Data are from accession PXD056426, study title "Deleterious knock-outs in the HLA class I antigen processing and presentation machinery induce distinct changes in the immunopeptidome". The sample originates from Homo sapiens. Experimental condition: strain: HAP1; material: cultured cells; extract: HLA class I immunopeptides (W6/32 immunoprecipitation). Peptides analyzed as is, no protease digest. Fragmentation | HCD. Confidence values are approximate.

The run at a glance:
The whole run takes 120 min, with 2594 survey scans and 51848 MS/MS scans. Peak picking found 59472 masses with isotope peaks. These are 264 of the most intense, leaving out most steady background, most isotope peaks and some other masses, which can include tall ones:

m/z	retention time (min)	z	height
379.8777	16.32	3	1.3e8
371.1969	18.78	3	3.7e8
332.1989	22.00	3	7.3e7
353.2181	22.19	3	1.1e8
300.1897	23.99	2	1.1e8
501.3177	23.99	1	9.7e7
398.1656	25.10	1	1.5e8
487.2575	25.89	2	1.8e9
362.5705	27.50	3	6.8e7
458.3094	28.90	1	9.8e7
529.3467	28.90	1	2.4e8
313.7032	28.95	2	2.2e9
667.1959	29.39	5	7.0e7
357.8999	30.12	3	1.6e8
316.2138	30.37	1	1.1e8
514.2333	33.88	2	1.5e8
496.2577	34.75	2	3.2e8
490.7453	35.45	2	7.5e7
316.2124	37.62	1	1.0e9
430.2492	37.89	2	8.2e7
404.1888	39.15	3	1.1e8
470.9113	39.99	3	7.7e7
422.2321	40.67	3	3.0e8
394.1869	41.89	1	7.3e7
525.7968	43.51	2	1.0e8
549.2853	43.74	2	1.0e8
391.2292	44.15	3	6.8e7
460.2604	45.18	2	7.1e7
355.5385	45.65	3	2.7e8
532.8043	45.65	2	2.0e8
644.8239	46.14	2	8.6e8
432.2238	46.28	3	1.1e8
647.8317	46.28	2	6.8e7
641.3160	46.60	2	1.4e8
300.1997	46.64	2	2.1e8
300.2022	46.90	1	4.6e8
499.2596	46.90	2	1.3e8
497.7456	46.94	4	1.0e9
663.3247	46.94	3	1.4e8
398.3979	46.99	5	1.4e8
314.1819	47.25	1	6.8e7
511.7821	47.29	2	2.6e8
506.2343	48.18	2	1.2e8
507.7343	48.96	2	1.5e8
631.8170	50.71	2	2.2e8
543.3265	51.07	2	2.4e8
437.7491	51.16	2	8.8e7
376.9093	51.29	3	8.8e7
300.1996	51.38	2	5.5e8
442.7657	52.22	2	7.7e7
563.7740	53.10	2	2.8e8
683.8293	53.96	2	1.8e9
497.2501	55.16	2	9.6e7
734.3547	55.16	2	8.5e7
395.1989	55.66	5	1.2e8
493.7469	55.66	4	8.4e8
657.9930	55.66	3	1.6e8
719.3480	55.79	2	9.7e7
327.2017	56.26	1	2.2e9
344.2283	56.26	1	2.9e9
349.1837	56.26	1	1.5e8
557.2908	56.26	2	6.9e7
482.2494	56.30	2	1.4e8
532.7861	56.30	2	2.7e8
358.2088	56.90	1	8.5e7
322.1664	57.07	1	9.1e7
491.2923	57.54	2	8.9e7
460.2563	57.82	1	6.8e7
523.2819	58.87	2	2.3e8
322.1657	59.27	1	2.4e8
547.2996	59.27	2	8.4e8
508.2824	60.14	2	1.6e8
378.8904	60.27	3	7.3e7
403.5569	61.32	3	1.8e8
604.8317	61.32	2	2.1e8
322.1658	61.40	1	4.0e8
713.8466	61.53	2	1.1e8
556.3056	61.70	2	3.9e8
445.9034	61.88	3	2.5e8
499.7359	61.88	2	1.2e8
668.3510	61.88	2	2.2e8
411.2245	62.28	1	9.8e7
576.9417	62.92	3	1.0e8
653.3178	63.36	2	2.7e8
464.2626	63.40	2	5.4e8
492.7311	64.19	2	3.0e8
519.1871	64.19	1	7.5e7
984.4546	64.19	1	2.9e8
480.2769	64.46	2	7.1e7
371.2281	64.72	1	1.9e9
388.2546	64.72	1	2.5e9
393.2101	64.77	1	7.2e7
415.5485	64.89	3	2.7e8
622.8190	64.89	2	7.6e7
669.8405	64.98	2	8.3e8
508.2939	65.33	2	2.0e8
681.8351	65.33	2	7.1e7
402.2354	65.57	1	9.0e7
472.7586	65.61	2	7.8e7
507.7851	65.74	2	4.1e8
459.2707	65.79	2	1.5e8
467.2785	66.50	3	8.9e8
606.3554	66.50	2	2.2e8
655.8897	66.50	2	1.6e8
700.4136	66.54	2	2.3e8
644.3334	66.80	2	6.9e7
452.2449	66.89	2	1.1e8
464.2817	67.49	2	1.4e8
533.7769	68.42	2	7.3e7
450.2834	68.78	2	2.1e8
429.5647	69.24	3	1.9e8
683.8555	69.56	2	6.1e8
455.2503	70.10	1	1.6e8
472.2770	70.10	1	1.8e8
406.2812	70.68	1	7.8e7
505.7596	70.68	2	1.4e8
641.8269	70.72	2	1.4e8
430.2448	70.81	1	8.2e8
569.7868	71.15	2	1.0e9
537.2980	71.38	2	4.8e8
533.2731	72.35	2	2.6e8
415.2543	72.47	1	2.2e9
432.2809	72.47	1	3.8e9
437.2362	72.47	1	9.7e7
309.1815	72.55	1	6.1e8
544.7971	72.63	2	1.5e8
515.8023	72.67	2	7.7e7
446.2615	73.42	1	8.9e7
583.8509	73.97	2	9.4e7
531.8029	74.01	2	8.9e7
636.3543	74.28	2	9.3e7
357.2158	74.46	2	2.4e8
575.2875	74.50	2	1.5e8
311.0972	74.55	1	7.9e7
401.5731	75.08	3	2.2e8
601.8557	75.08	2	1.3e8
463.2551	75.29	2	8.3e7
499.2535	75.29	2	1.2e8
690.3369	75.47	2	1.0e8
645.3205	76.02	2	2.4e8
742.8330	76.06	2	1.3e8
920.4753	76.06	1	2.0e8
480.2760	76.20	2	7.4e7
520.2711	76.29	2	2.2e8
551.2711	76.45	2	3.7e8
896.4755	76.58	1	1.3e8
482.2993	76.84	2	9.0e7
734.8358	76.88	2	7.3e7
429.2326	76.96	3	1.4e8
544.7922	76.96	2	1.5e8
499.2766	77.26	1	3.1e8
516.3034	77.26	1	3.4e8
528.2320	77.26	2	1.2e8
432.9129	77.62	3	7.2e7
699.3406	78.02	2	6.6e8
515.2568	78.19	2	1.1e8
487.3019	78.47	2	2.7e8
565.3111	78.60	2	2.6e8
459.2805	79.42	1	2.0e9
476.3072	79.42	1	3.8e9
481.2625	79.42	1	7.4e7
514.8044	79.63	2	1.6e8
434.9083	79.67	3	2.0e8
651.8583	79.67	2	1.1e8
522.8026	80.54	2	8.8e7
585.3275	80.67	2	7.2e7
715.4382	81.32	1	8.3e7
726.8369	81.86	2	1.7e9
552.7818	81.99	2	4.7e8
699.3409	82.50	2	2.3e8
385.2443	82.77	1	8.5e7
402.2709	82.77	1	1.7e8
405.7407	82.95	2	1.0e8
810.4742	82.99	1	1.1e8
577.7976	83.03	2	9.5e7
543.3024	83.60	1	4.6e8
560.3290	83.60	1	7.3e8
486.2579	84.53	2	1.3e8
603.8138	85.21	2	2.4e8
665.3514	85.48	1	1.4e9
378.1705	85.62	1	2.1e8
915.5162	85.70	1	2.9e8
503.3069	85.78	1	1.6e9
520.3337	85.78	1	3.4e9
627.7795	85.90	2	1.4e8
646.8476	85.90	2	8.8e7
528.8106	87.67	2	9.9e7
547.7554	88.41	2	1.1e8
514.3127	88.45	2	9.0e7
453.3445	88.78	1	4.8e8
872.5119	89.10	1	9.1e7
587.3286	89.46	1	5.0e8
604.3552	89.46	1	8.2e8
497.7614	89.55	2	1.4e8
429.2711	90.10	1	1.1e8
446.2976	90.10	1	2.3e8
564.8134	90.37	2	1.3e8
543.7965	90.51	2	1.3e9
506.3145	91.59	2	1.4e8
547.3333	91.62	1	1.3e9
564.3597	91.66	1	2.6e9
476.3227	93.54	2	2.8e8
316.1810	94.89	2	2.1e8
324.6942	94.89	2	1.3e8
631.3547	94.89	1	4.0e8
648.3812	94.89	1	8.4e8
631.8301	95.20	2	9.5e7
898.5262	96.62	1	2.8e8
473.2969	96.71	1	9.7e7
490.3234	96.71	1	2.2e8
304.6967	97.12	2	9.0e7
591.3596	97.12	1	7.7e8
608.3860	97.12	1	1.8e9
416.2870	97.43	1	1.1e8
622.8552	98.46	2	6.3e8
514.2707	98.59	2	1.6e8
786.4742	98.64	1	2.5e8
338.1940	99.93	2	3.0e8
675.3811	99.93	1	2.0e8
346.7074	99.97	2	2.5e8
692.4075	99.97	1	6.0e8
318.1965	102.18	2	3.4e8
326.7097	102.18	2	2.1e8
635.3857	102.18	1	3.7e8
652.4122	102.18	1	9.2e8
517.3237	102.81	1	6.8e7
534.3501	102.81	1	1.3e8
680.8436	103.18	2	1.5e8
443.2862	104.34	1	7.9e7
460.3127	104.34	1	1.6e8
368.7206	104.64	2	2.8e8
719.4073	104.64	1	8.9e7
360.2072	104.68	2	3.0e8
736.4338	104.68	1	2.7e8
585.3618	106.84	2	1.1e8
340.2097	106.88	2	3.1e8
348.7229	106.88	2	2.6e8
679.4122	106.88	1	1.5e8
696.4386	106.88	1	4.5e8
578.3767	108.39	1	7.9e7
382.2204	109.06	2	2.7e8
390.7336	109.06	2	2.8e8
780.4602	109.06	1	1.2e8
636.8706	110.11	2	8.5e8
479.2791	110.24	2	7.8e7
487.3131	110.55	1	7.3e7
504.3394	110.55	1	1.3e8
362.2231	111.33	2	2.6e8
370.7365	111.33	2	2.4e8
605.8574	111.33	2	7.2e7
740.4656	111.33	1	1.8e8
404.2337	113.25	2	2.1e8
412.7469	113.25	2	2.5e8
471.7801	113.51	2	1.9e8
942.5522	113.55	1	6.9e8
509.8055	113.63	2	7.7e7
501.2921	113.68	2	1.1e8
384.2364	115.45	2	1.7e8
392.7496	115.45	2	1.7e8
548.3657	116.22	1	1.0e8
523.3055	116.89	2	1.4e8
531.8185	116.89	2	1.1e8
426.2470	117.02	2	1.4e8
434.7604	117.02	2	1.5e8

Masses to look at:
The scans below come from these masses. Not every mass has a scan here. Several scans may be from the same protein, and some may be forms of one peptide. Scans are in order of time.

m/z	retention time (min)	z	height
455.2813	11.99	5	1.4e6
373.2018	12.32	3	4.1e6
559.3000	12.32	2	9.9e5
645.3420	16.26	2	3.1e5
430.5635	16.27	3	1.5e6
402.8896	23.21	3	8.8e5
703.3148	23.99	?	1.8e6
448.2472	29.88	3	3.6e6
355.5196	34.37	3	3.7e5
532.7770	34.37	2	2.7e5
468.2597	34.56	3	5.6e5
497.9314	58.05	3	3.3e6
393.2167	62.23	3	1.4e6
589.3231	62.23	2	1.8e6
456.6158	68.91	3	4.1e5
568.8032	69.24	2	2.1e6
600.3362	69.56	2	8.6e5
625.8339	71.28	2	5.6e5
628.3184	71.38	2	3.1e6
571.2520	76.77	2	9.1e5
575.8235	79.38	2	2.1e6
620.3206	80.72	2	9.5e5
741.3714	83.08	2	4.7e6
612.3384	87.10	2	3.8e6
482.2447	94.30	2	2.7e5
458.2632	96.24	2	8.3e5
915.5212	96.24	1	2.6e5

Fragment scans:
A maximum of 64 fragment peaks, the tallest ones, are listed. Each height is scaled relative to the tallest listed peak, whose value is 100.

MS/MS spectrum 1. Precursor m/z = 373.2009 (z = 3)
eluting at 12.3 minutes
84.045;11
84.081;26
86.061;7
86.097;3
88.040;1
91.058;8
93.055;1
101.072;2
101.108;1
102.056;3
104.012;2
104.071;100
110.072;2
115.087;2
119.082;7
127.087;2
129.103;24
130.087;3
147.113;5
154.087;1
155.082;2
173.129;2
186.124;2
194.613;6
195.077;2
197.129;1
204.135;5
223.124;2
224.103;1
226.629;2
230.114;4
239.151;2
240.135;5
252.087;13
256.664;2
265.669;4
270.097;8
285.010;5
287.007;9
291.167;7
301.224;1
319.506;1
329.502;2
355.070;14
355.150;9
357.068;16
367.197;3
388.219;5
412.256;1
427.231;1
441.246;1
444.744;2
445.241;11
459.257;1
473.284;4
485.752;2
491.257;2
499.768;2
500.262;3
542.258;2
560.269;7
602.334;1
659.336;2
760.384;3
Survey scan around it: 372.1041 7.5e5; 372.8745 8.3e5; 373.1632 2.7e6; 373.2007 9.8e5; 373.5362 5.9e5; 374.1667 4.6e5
Best candidate: TQKTVDGPSGK [almost certain, 99%]
Peaks accounted for: 147.113 y1; 204.135 y2; 291.167 y3; 388.219 y4; 194.613 y4++; 445.241 y5; 223.124 y5++; 560.269 y6; 659.336 y7; 760.384 y8; 444.744 y9++; 230.114 b2; 459.257 b4; 129.103 y1-H2O; 130.087 y1-NH3; 186.124 y2-H2O; 427.231 y5-H2O; 542.258 y6-H2O; 499.768 y10-H2O++; 500.262 y10-NH3++; 441.246 b4-H2O; 367.197 p-H2O+++; 84.045 imm(Q-NH3); 84.081 imm(K-NH3); 88.040 imm(D); 101.072 imm(Q); 101.108 imm(K)

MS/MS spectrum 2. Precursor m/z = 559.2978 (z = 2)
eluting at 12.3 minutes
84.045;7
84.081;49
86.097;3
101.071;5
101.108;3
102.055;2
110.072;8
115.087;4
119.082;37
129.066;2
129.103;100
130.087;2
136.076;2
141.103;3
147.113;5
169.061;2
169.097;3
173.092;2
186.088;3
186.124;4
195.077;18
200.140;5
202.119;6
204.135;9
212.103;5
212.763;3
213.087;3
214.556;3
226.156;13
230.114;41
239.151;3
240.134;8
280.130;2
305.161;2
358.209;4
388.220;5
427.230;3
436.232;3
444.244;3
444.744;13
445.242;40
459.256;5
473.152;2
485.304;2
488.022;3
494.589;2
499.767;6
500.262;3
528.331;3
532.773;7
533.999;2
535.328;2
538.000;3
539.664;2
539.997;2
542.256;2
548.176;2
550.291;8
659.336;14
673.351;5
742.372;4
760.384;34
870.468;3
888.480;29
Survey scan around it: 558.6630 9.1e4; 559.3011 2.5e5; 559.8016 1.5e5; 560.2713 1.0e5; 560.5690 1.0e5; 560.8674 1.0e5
The same neutral mass as scan 1, in a different charge state and at about the same time. The peaks in common include that scan's b4, y1, y2, y4, y5, y7, y8 and y9++.
Best candidate: TQKTVDGPSGK [almost certain, 99%]
Peaks accounted for: 147.113 y1; 204.135 y2; 388.220 y4; 445.242 y5; 659.336 y7; 760.384 y8; 888.480 y9; 444.744 y9++; 230.114 b2; 358.209 b3; 459.256 b4; 673.351 b6; 129.103 y1-H2O; 130.087 y1-NH3; 186.124 y2-H2O; 427.230 y5-H2O; 542.256 y6-H2O; 742.372 y8-H2O; 870.468 y9-H2O; 436.232 y9-NH3++; 499.767 y10-H2O++; 500.262 y10-NH3++; 212.103 b2-H2O; 213.087 b2-NH3; 202.119 a2; 550.291 p-H2O++; 444.244 internal-KTVD; 84.045 imm(Q-NH3); 84.081 imm(K-NH3); 101.071 imm(Q); 101.108 imm(K)

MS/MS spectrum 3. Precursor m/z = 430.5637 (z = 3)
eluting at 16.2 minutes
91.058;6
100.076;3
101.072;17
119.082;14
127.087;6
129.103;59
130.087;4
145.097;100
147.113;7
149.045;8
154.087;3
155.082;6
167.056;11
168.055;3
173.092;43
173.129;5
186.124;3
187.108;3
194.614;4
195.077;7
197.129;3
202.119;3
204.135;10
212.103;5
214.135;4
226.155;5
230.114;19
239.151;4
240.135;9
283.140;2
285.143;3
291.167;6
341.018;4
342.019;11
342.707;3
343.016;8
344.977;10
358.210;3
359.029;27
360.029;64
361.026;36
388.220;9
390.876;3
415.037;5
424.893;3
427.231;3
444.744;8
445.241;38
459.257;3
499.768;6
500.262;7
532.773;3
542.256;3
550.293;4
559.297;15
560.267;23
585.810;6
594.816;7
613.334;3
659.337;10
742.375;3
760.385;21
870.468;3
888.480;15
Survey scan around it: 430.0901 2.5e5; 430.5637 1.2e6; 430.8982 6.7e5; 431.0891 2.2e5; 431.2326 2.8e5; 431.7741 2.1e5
Against scan 2, the neutral mass is about 172.09 Da heavier. Recurring here: scan 2's y1, y2, y4, y5, y7, y8, y9 and y9++.
Best candidate: TATQKTVDGPSGK [almost certain, 99%]
Peaks accounted for: 147.113 y1; 204.135 y2; 291.167 y3; 388.220 y4; 194.614 y4++; 445.241 y5; 560.267 y6; 659.337 y7; 760.385 y8; 888.480 y9; 444.744 y9++; 559.297 y11++; 594.816 y12++; 173.092 b2; 500.262 b10++; 129.103 y1-H2O; 130.087 y1-NH3; 186.124 y2-H2O; 187.108 y2-NH3; 427.231 y5-H2O; 542.256 y6-H2O; 742.375 y8-H2O; 870.468 y9-H2O; 499.768 y10-H2O++; 550.293 y11-H2O++; 585.810 y12-H2O++; 155.082 b2-H2O; 613.334 b6-H2O; 145.097 a2; 202.119 internal-TQ-CO; 212.103 internal-TQ-H2O; 230.114 internal-TQ; 358.210 internal-TQK; 459.257 internal-TQKT; 101.072 imm(Q)

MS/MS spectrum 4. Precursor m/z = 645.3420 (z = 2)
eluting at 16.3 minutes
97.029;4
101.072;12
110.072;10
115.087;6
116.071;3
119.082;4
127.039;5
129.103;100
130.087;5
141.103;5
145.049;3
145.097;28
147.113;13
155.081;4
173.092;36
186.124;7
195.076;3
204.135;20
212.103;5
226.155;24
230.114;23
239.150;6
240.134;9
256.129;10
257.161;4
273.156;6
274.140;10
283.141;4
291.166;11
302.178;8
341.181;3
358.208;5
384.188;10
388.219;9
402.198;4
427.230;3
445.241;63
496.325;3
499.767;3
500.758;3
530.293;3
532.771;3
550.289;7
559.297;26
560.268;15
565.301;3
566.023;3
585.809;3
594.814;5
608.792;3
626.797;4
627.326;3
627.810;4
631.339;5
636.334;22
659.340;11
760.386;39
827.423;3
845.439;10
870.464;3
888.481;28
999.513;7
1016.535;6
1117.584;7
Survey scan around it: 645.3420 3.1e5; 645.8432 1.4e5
The same neutral mass as scan 3, in a different charge state and at about the same time. Recurring here: that scan's y4, y5, y6, y7, y8, y9, y11++ and y12++.
Best candidate: TATQKTVDGPSGK [almost certain, 99%]
Peaks accounted for: 147.113 y1; 204.135 y2; 291.166 y3; 388.219 y4; 445.241 y5; 560.268 y6; 659.340 y7; 760.386 y8; 888.481 y9; 1016.535 y10; 1117.584 y11; 559.297 y11++; 594.814 y12++; 173.092 b2; 274.140 b3; 402.198 b4; 530.293 b5; 631.339 b6; 845.439 b8; 999.513 b10; 129.103 y1-H2O; 130.087 y1-NH3; 186.124 y2-H2O; 273.156 y3-H2O; 427.230 y5-H2O; 870.464 y9-H2O; 499.767 y10-H2O++; 550.289 y11-H2O++; 585.809 y12-H2O++; 155.081 b2-H2O; 256.129 b3-H2O; 384.188 b4-H2O; 827.423 b8-H2O; 145.097 a2; 636.334 p-H2O++; 212.103 internal-TQ-H2O; 230.114 internal-TQ; 257.161 internal-QK; 358.208 internal-TQK; 101.072 imm(Q)

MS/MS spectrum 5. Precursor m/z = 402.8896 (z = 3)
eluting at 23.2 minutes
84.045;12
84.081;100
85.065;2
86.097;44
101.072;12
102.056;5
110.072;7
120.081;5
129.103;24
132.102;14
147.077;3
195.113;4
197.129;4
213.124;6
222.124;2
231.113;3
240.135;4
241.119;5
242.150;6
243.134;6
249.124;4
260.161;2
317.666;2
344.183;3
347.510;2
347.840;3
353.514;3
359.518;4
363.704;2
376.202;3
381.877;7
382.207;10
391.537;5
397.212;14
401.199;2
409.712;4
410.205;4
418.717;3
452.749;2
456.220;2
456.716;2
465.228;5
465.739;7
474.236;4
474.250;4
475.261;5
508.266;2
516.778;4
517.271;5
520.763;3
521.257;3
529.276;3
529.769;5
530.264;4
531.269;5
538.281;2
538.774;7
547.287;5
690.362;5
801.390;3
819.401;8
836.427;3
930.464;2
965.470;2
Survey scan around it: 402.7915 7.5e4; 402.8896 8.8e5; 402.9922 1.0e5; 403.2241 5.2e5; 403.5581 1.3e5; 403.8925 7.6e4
Best candidate: KEFEREKQL [almost certain, 99%]
Peaks accounted for: 132.102 y1; 260.161 y2; 475.261 y7++; 690.362 b5; 819.401 b6; 410.205 b6++; 474.250 b7++; 538.281 b8++; 242.150 y2-H2O; 243.134 y2-NH3; 531.269 y8-NH3++; 240.135 b2-H2O; 241.119 b2-NH3; 801.390 b6-H2O; 401.199 b6-H2O++; 930.464 b7-NH3; 465.739 b7-NH3++; 529.276 b8-H2O++; 529.769 b8-NH3++; 397.212 p-NH3+++; 84.045 imm(E-H2O); 84.081 imm(K-NH3); 86.097 imm(L/I); 101.072 imm(Q); 102.056 imm(E); 120.081 imm(F)

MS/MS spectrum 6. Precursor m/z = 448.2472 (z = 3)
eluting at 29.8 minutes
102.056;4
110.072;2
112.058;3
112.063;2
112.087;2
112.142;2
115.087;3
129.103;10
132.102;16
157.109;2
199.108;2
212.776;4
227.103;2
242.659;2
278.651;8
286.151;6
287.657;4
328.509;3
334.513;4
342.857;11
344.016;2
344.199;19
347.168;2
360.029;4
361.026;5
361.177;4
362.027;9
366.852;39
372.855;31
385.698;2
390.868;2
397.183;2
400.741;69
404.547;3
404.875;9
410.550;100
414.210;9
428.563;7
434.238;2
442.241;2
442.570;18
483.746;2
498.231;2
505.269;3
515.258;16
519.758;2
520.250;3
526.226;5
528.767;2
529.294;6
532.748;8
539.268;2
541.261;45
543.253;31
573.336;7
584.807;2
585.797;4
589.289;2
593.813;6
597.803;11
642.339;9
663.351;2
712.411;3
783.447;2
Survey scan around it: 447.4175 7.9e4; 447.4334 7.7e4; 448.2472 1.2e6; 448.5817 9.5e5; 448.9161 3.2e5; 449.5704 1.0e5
Best candidate: REQEARGRDLL [almost certain, 99%]
Peaks accounted for: 132.102 y1; 573.336 y5; 400.741 y7++; 529.294 y9++; 593.813 y10++; 286.151 b2; 414.210 b3; 543.253 b4; 385.698 b6++; 712.411 y6-NH3; 783.447 y7-NH3; 584.807 y10-H2O++; 397.183 b3-NH3; 526.226 b4-NH3; 483.746 b8-NH3++; 541.261 b9-NH3++; 597.803 b10-NH3++; 515.258 a4; 442.241 p-H2O+++; 442.570 p-NH3+++; 102.056 imm(E); 112.087 imm(R-NH3)

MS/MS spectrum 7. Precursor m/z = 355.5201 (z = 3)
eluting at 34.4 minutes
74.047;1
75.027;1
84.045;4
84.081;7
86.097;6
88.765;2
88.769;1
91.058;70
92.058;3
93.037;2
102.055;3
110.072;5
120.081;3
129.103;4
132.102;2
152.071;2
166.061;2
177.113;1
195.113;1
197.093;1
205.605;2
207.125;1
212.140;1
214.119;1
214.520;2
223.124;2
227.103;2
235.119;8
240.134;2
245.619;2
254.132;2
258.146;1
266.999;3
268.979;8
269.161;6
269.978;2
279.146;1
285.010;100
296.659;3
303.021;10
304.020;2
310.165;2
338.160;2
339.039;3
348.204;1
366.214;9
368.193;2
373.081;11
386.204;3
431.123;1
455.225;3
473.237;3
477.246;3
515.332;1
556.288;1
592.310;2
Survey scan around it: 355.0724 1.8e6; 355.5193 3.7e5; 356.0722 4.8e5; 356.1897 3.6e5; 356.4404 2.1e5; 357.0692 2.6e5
Best candidate: KEQSPEPHL [highly likely, 90%]
Peaks accounted for: 132.102 y1; 269.161 y2; 366.214 y3; 592.310 y5; 296.659 y5++; 258.146 b2; 386.204 b3; 473.237 b4; 348.204 y3-H2O; 477.246 y4-H2O; 240.134 b2-H2O; 368.193 b3-H2O; 455.225 b4-H2O; 84.045 imm(E-H2O); 84.081 imm(K-NH3); 86.097 imm(L/I); 102.055 imm(E); 110.072 imm(H)

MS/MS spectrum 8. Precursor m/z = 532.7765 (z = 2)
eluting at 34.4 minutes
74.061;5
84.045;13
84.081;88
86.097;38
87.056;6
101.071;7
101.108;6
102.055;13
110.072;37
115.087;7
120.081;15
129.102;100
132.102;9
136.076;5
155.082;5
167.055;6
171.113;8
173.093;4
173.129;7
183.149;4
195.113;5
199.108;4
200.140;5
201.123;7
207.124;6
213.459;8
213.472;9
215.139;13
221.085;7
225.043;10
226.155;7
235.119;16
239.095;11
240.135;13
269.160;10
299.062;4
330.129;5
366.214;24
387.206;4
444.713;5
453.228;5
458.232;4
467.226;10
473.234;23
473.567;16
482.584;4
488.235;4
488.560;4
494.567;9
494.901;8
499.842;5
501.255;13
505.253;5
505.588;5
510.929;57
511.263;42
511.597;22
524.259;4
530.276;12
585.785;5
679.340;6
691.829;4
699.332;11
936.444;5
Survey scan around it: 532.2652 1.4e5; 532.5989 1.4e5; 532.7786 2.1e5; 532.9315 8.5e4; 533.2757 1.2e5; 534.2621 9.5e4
Same neutral mass as scan 7, at another charge and at about the same time. Shared peaks include scan 7's b4, y1, y2 and y3.
Best candidate: KEQSPEPHL [almost certain, 99%]
Peaks accounted for: 132.102 y1; 269.160 y2; 366.214 y3; 679.340 y6; 936.444 y8; 473.234 b4; 699.332 b6; 467.226 b8++; 240.135 b2-H2O; 101.108 a1; 524.259 p-NH3++; 84.045 imm(E-H2O); 84.081 imm(K-NH3); 86.097 imm(L/I); 101.071 imm(Q); 102.055 imm(E); 110.072 imm(H)

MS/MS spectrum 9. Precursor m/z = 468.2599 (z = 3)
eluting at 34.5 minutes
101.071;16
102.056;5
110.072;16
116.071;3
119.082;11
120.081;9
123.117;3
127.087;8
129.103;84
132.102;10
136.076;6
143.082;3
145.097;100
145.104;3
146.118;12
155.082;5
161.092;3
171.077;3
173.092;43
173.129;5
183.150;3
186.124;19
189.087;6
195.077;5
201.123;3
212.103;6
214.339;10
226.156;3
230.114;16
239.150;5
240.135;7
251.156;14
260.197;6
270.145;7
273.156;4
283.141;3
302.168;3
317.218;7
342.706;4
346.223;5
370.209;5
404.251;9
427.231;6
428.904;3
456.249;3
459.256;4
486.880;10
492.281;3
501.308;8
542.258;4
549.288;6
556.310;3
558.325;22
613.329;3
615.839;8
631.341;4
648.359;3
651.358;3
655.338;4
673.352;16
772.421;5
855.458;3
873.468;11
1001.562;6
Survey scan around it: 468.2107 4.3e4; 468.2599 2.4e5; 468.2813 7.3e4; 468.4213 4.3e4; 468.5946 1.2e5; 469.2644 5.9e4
Against scan 4, the neutral mass is about 113.09 Da heavier. Recurring here: that scan's b2 and b6. Shifted by that mass: scan 4's y1 to 260.197 (y2 here), y2 to 317.218 (y3 here), y3 to 404.251 (y4 here), y4 to 501.308 (y5 here), y5 to 558.325 (y6 here).
Best candidate: TATQKTVDGPSGKL [almost certain, 99%]
Peaks accounted for: 132.102 y1; 260.197 y2; 317.218 y3; 404.251 y4; 501.308 y5; 251.156 y5++; 558.325 y6; 673.352 y7; 772.421 y8; 873.468 y9; 1001.562 y10; 615.839 y12++; 651.358 y13++; 173.092 b2; 631.341 b6; 655.338 y7-H2O; 855.458 y9-H2O; 492.281 y10-H2O++; 556.310 y11-H2O++; 155.082 b2-H2O; 613.329 b6-H2O; 145.097 a2; 173.129 internal-TV-CO; 186.124 internal-GK; 201.123 internal-TV; 212.103 internal-TQ-H2O; 230.114 internal-TQ; 273.156 internal-SGK; 370.209 internal-PSGK; 459.256 internal-TQKT; 101.071 imm(Q)

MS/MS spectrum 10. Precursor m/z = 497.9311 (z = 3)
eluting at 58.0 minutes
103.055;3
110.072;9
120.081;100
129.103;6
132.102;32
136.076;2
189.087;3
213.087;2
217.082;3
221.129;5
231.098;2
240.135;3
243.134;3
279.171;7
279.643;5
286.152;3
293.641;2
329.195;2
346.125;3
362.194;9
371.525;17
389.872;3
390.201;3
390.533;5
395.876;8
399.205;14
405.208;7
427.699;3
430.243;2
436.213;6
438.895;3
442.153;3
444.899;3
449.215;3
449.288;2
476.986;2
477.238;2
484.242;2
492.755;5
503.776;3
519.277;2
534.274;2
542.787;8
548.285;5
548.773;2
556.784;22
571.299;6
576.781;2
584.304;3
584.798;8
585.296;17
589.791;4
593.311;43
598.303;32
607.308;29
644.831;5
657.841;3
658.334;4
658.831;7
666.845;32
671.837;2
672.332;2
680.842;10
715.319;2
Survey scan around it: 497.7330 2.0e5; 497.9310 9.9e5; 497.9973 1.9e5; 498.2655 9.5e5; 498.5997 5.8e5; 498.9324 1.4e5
Best candidate: REYHERLQTFL [almost certain, 99%]
Peaks accounted for: 132.102 y1; 279.171 y2; 286.152 b2; 449.215 b3; 293.641 b4++; 715.319 b5; 436.213 b6++; 492.755 b7++; 556.784 b8++; 607.308 b9++; 680.842 b10++; 427.699 b6-NH3++; 484.242 b7-NH3++; 598.303 b9-H2O++; 671.837 b10-H2O++; 672.332 b10-NH3++; 110.072 imm(H); 120.081 imm(F); 136.076 imm(Y)

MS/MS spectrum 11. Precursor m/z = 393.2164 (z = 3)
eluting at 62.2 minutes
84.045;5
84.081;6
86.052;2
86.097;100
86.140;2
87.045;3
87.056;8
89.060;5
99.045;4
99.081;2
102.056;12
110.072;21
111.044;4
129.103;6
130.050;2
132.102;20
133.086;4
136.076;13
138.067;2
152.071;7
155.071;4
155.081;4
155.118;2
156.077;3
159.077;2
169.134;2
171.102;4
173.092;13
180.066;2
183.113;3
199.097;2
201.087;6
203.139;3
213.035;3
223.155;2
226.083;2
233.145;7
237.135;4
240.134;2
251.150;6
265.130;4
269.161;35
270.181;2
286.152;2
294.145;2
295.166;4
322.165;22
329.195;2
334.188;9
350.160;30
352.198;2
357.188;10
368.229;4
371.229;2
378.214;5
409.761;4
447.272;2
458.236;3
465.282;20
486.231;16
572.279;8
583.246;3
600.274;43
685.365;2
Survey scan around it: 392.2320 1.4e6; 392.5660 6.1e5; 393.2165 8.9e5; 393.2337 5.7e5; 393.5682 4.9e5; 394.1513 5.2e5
Best candidate: REAENIPVHL [almost certain, 99%]
Peaks accounted for: 132.102 y1; 269.161 y2; 368.229 y3; 465.282 y4; 233.145 y4++; 286.152 b2; 357.188 b3; 486.231 b4; 600.274 b5; 251.150 y2-H2O; 447.272 y4-H2O; 583.246 b5-NH3; 329.195 a3; 458.236 a4; 572.279 a5; 173.092 internal-EA-CO; 201.087 internal-EA; 237.135 internal-VH; 334.188 internal-PVH; 84.045 imm(E-H2O); 86.097 imm(L/I); 87.056 imm(N); 102.056 imm(E); 110.072 imm(H)

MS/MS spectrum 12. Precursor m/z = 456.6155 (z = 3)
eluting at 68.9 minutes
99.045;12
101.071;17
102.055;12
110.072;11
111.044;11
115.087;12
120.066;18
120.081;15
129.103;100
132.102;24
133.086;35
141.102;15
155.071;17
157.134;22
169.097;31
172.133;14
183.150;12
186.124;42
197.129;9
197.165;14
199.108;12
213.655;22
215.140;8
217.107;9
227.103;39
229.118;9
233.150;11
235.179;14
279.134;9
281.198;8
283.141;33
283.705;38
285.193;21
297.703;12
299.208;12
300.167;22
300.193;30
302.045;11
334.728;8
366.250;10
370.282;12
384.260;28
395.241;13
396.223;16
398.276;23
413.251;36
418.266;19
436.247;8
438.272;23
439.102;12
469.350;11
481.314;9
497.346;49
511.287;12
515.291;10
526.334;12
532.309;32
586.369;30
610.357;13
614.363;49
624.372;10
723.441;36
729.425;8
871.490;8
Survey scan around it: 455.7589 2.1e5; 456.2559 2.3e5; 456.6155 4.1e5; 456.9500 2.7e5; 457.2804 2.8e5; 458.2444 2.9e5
Best candidate: VGKVIPELNGKLT [almost certain, 99%]
Peaks accounted for: 120.066 y1; 233.150 y2; 418.266 y4; 532.309 y5; 871.490 y8; 436.247 y8++; 285.193 b3; 384.260 b4; 497.346 b5; 297.703 b6++; 723.441 b7; 102.055 y1-H2O; 215.140 y2-H2O; 366.250 b4-H2O; 129.103 a2; 469.350 a5; 299.208 internal-GKL; 300.167 internal-NGK; 398.276 internal-GKVI; 413.251 internal-LNGK

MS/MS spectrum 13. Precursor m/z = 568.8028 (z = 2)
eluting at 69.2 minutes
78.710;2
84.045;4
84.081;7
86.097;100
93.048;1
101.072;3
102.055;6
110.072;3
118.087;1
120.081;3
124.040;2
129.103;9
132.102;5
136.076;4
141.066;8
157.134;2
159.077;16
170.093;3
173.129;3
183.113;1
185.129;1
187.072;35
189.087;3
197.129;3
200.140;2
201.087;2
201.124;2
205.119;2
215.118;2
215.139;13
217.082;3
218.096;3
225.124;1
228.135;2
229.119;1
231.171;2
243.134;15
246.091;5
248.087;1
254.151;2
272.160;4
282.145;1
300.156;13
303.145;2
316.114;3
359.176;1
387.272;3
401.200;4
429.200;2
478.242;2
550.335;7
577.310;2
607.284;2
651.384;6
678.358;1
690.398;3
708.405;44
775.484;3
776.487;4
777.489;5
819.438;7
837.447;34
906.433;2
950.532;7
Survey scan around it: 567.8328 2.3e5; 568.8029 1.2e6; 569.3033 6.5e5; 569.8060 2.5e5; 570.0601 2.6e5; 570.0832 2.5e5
Best candidate: GEIEGTYRVL [almost certain, 99%]
Peaks accounted for: 132.102 y1; 231.171 y2; 387.272 y3; 550.335 y4; 651.384 y5; 708.405 y6; 837.447 y7; 950.532 y8; 187.072 b2; 300.156 b3; 429.200 b4; 906.433 b8; 690.398 y6-H2O; 819.438 y7-H2O; 282.145 b3-H2O; 159.077 a2; 272.160 a3; 215.139 internal-EI-CO; 225.124 internal-EI-H2O; 243.134 internal-EI; 478.242 internal-GTYR; 84.045 imm(E-H2O); 86.097 imm(L/I); 102.055 imm(E); 136.076 imm(Y)

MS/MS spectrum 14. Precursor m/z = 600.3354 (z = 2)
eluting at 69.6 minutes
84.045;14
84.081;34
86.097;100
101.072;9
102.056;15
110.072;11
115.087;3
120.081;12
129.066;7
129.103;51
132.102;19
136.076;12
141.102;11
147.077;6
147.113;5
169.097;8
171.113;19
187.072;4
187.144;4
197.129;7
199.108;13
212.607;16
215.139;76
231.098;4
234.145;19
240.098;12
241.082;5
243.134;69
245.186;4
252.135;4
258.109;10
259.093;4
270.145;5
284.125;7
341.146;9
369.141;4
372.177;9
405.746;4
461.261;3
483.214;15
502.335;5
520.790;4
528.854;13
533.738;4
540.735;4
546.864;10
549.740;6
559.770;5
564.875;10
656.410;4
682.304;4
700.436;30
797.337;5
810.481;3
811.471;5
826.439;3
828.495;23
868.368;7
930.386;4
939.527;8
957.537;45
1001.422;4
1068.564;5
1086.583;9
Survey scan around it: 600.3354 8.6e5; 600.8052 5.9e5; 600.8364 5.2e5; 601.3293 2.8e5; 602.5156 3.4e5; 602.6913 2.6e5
Best candidate: LEEQTPRTLL [almost certain, 98%]
Peaks accounted for: 132.102 y1; 245.186 y2; 502.335 y4; 700.436 y6; 828.495 y7; 957.537 y8; 1086.583 y9; 243.134 b2; 372.177 b3; 1068.564 b9; 810.481 y7-H2O; 811.471 y7-NH3; 405.746 y7-H2O++; 939.527 y8-H2O; 483.214 b4-NH3; 215.139 a2; 171.113 internal-TP-CO; 199.108 internal-TP; 231.098 internal-EE-CO; 240.098 internal-EQ-H2O; 241.082 internal-EE-H2O; 258.109 internal-EQ; 259.093 internal-EE; 84.045 imm(E-H2O); 86.097 imm(L/I); 101.072 imm(Q); 102.056 imm(E)

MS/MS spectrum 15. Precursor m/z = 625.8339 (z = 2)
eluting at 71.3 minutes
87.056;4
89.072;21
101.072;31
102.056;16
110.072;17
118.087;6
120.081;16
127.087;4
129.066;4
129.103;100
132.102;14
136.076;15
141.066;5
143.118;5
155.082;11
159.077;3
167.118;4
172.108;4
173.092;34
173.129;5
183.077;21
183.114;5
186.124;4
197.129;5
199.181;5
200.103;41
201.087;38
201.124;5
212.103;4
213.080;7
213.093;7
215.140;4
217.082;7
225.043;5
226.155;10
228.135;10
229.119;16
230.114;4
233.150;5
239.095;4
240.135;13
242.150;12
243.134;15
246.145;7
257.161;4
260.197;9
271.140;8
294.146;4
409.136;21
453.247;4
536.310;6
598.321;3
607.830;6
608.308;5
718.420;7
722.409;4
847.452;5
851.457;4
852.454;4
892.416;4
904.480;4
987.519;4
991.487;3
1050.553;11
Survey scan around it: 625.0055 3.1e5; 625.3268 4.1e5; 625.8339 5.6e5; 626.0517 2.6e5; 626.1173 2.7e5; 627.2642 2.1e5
Best candidate: unassigned

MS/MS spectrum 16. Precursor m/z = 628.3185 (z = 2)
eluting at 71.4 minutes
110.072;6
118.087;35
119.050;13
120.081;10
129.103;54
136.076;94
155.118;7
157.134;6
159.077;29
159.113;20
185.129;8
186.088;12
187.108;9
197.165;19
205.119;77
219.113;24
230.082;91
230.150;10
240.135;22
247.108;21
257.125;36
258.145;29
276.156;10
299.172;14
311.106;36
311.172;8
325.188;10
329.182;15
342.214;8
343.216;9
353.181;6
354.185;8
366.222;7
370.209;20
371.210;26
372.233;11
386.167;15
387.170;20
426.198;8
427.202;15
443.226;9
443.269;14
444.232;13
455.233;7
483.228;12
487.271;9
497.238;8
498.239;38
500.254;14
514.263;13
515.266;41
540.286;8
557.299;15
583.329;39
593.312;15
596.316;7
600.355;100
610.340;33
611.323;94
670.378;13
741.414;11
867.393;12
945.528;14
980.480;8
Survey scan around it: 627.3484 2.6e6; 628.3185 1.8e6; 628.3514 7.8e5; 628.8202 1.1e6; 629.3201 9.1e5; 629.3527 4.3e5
Best candidate: YM(ox)GEEKLIASV [almost certain, 99%]
Peaks accounted for: 118.087 y1; 205.119 y2; 276.156 y3; 945.528 y9; 311.106 b2; 867.393 b7; 980.480 b8; 187.108 y2-H2O; 258.145 y3-H2O; 247.108 b2-CH4SO; 596.316 p-CH4SO++; 136.076 imm(Y)

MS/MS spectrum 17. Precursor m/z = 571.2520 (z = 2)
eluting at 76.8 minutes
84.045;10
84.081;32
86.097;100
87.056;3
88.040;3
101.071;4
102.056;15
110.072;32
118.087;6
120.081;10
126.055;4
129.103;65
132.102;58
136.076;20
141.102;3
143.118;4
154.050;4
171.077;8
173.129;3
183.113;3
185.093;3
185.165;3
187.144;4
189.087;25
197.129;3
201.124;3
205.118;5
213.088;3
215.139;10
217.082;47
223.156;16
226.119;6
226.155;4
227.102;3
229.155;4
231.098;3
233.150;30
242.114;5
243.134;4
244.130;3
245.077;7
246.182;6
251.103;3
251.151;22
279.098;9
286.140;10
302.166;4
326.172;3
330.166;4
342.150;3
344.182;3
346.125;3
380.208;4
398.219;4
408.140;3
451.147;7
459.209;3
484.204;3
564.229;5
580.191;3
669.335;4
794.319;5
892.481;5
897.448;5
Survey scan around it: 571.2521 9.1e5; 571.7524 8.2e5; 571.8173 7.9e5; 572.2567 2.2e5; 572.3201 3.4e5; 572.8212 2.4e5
Best candidate: SEIGDYDETL [highly likely, 90%]
Peaks accounted for: 132.102 y1; 233.150 y2; 217.082 b2; 330.166 b3; 215.139 y2-H2O; 344.182 y3-H2O; 459.209 y4-H2O; 794.319 y7-H2O; 484.204 b5-H2O; 189.087 a2; 302.166 a3; 213.088 internal-ET-H2O; 231.098 internal-ET; 243.134 internal-EI; 245.077 internal-DE; 251.103 internal-DY-CO; 279.098 internal-DY; 286.140 internal-IGD; 346.125 internal-DET; 408.140 internal-YDE; 451.147 internal-GDYD; 84.045 imm(E-H2O); 86.097 imm(L/I); 88.040 imm(D); 102.056 imm(E); 136.076 imm(Y)
Looks chimeric with: HLFVGDLDKV, charge 2, m/z 571.82; its peaks: 118.087 y1; 246.182 y2; 251.151 b2; 398.219 b3; 669.335 b6; 892.481 y8; 897.448 b8

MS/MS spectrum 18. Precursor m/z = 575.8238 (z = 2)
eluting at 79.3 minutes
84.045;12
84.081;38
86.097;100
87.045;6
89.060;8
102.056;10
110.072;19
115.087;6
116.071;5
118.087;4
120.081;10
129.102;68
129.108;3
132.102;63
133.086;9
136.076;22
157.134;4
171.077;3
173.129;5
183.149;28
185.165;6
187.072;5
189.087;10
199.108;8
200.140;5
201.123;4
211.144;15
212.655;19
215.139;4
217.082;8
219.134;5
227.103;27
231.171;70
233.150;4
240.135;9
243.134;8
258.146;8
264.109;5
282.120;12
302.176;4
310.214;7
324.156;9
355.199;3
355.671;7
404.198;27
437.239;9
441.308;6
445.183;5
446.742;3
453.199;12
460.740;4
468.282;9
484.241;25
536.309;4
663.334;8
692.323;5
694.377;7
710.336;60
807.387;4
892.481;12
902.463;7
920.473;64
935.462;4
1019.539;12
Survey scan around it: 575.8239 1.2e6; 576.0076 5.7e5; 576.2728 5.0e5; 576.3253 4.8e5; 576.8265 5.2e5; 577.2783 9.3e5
Best candidate: KEPEPEPIVL [almost certain, 99%]
Peaks accounted for: 132.102 y1; 231.171 y2; 441.308 y4; 258.146 b2; 355.199 b3; 484.241 b4; 710.336 b6; 355.671 b6++; 807.387 b7; 404.198 b7++; 920.473 b8; 460.740 b8++; 1019.539 b9; 240.135 b2-H2O; 692.323 b6-H2O; 902.463 b8-H2O; 892.481 a8; 183.149 internal-PI-CO; 199.108 internal-EP-CO; 211.144 internal-PI; 227.103 internal-EP; 310.214 internal-PIV; 324.156 internal-PEP; 437.239 internal-PEPI; 453.199 internal-EPEP; 536.309 internal-PEPIV; 663.334 internal-PEPEPI; 84.045 imm(E-H2O); 84.081 imm(K-NH3); 86.097 imm(L/I); 102.056 imm(E)

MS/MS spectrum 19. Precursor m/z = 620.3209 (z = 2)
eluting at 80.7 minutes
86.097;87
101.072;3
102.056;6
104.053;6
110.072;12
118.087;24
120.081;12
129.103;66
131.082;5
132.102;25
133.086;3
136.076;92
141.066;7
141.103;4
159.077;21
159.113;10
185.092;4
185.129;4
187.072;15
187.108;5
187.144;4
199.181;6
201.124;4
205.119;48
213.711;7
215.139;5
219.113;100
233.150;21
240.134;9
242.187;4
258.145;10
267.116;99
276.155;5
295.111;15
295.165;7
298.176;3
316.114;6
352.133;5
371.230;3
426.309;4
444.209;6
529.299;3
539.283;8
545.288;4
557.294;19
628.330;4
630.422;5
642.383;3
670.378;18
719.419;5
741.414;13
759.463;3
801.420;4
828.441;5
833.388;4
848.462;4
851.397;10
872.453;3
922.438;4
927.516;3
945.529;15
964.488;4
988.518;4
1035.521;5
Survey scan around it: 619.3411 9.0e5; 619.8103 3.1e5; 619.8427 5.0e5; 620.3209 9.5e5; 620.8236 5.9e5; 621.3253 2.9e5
Relative to scan 16, this peptide measures about 16.00 Da lighter. Recurring here: scan 16's y1, y2, y3 and y9. Moved by the same mass: that scan's b2 to 295.111, b7 to 851.397, b8 to 964.488.
Best candidate: YMGEEKLIASV [almost certain, 99%]
Peaks accounted for: 118.087 y1; 205.119 y2; 276.155 y3; 630.422 y6; 759.463 y7; 945.529 y9; 295.111 b2; 352.133 b3; 851.397 b7; 964.488 b8; 1035.521 b9; 187.108 y2-H2O; 258.145 y3-H2O; 371.230 y4-H2O; 927.516 y9-H2O; 833.388 b7-H2O; 267.116 a2; 131.082 internal-AS-CO; 141.066 internal-AS-H2O; 159.077 internal-AS; 185.129 internal-IA; 187.072 internal-GE; 242.187 internal-KL; 316.114 internal-GEE; 426.309 internal-KLIA; 444.209 internal-GEEK; 86.097 imm(L/I); 102.056 imm(E); 104.053 imm(M); 136.076 imm(Y)

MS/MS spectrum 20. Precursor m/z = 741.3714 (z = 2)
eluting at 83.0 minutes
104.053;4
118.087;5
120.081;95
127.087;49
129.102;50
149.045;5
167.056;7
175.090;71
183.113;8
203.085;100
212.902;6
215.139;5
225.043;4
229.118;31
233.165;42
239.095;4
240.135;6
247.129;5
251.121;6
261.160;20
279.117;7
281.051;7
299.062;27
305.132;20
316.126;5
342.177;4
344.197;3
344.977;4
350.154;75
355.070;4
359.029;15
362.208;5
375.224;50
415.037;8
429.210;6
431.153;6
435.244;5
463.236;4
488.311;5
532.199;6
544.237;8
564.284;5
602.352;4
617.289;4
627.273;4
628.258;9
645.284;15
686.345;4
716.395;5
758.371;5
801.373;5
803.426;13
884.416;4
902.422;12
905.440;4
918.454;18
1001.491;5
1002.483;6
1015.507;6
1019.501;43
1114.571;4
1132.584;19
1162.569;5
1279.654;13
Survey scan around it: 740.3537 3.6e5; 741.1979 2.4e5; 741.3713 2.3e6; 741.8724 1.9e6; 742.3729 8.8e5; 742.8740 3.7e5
Best candidate: AMFLTDSNNIKEV [almost certain, 99%]
Peaks accounted for: 118.087 y1; 247.129 y2; 375.224 y3; 488.311 y4; 602.352 y5; 716.395 y6; 803.426 y7; 918.454 y8; 1019.501 y9; 1132.584 y10; 1279.654 y11; 203.085 b2; 350.154 b3; 463.236 b4; 564.284 b5; 229.118 y2-H2O; 1001.491 y9-H2O; 1002.483 y9-NH3; 1114.571 y10-H2O; 175.090 a2; 435.244 a4; 215.139 internal-LT; 233.165 internal-FL-CO; 251.121 internal-MF-CO; 261.160 internal-FL; 279.117 internal-MF; 316.126 internal-SNN; 342.177 internal-NNI; 344.197 internal-FLT-H2O; 362.208 internal-FLT; 429.210 internal-SNNI; 431.153 internal-DSNN; 104.053 imm(M); 120.081 imm(F)

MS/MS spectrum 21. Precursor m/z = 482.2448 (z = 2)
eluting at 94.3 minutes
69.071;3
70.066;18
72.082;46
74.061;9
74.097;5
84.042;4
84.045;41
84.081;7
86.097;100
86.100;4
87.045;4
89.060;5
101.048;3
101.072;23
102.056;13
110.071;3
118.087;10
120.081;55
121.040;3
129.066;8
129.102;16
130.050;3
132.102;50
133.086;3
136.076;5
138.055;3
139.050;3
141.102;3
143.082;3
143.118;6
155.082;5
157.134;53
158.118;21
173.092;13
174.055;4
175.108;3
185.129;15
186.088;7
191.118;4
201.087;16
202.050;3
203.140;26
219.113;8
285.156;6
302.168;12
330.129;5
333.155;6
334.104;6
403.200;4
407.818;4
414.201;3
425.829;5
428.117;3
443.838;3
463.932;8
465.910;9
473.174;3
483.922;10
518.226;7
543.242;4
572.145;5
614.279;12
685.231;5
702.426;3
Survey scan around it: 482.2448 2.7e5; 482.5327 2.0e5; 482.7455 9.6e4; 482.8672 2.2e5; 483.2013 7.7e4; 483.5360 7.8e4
Best candidate: AEEVNAFAL [almost certain, 99%]
Peaks accounted for: 132.102 y1; 203.140 y2; 201.087 b2; 330.129 b3; 543.242 b5; 614.279 b6; 185.129 y2-H2O; 173.092 a2; 186.088 internal-NA; 191.118 internal-AF-CO; 219.113 internal-AF; 285.156 internal-VNA; 333.155 internal-NAF; 414.201 internal-EVNA; 72.082 imm(V); 84.045 imm(E-H2O); 86.097 imm(L/I); 102.056 imm(E); 120.081 imm(F)

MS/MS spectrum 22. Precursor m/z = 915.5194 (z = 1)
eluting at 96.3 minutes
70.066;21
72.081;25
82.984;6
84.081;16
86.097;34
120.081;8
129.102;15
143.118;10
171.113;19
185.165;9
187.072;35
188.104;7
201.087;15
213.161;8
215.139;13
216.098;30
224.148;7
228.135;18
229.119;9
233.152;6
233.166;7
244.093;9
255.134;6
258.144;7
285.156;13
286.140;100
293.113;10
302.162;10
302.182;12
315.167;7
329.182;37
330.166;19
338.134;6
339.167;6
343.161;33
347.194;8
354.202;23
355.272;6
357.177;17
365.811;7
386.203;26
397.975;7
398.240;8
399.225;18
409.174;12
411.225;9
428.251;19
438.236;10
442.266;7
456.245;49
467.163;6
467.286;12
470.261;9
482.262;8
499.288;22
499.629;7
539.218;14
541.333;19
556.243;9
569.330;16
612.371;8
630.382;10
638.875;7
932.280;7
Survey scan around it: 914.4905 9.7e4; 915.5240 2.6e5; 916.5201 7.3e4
Best candidate: GEVIGINTL [highly likely, 95%]
Peaks accounted for: 233.152 y2; 347.194 y3; 630.382 y6; 187.072 b2; 286.140 b3; 399.225 b4; 456.245 b5; 569.330 b6; 215.139 y2-H2O; 329.182 y3-H2O; 442.266 y4-H2O; 499.288 y5-H2O; 612.371 y6-H2O; 438.236 b5-H2O; 258.144 a3; 428.251 a5; 541.333 a6; 285.156 internal-GIN; 386.203 internal-GINT; 398.240 internal-IGIN; 72.081 imm(V); 86.097 imm(L/I)

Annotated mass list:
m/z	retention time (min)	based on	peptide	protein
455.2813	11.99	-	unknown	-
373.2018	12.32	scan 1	TQKTVDGPSGK	GAPDH
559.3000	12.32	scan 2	TQKTVDGPSGK	GAPDH
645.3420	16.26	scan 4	TATQKTVDGPSGK	GAPDH
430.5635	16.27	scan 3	TATQKTVDGPSGK	GAPDH
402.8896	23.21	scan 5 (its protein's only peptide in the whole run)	KEFEREKQL	BLOC1S6 (rests on one peptide)
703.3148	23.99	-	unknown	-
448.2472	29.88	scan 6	REQEARGRDLL	ARHGEF40
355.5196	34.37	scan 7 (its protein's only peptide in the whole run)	KEQSPEPHL	ZNF691 (rests on one peptide)
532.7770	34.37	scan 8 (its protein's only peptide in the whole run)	KEQSPEPHL	ZNF691 (rests on one peptide)
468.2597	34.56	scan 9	TATQKTVDGPSGKL	GAPDH
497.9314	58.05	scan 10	REYHERLQTFL	HAT1
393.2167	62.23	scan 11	REAENIPVHL	KDM5C
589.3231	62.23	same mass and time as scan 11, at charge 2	REAENIPVHL	KDM5C
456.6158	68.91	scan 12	VGKVIPELNGKLT	GAPDH
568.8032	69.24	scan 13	GEIEGTYRVL	FARP2
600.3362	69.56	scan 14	LEEQTPRTLL	CENPT
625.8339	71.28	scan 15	unknown	-
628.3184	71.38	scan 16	YM(ox)GEEKLIASV	EXOSC2
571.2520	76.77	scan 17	SEIGDYDETL	FARP2
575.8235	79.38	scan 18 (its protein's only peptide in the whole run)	KEPEPEPIVL	FAM83G (rests on one peptide)
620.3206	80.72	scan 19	YMGEEKLIASV	EXOSC2
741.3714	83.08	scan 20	AMFLTDSNNIKEV	KARS1
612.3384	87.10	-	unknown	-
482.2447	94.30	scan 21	AEEVNAFAL	CENPT
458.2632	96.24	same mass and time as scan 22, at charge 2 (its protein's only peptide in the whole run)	GEVIGINTL	HTRA3 (or a close relative) (rests on one peptide)
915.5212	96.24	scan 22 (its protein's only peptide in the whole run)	GEVIGINTL	HTRA3 (or a close relative) (rests on one peptide)

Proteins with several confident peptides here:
- Scans 1, 2, 3, 4, 9 and 12: 4 peptides of Glyceraldehyde-3-phosphate dehydrogenase (GAPDH, P04406). These scans cover residues 182-195 and 217-229 of its 335 residues.
- Scans 13 and 17: 2 peptides of FERM, ARHGEF and pleckstrin domain-containing protein 2 (FARP2, O94887). These scans cover residues 2-11 and 170-179 of its 1054 residues.
- Scans 14 and 21: 2 peptides of Centromere protein T (CENPT, Q96BT3). These scans cover residues 81-90 and 300-308 of its 561 residues.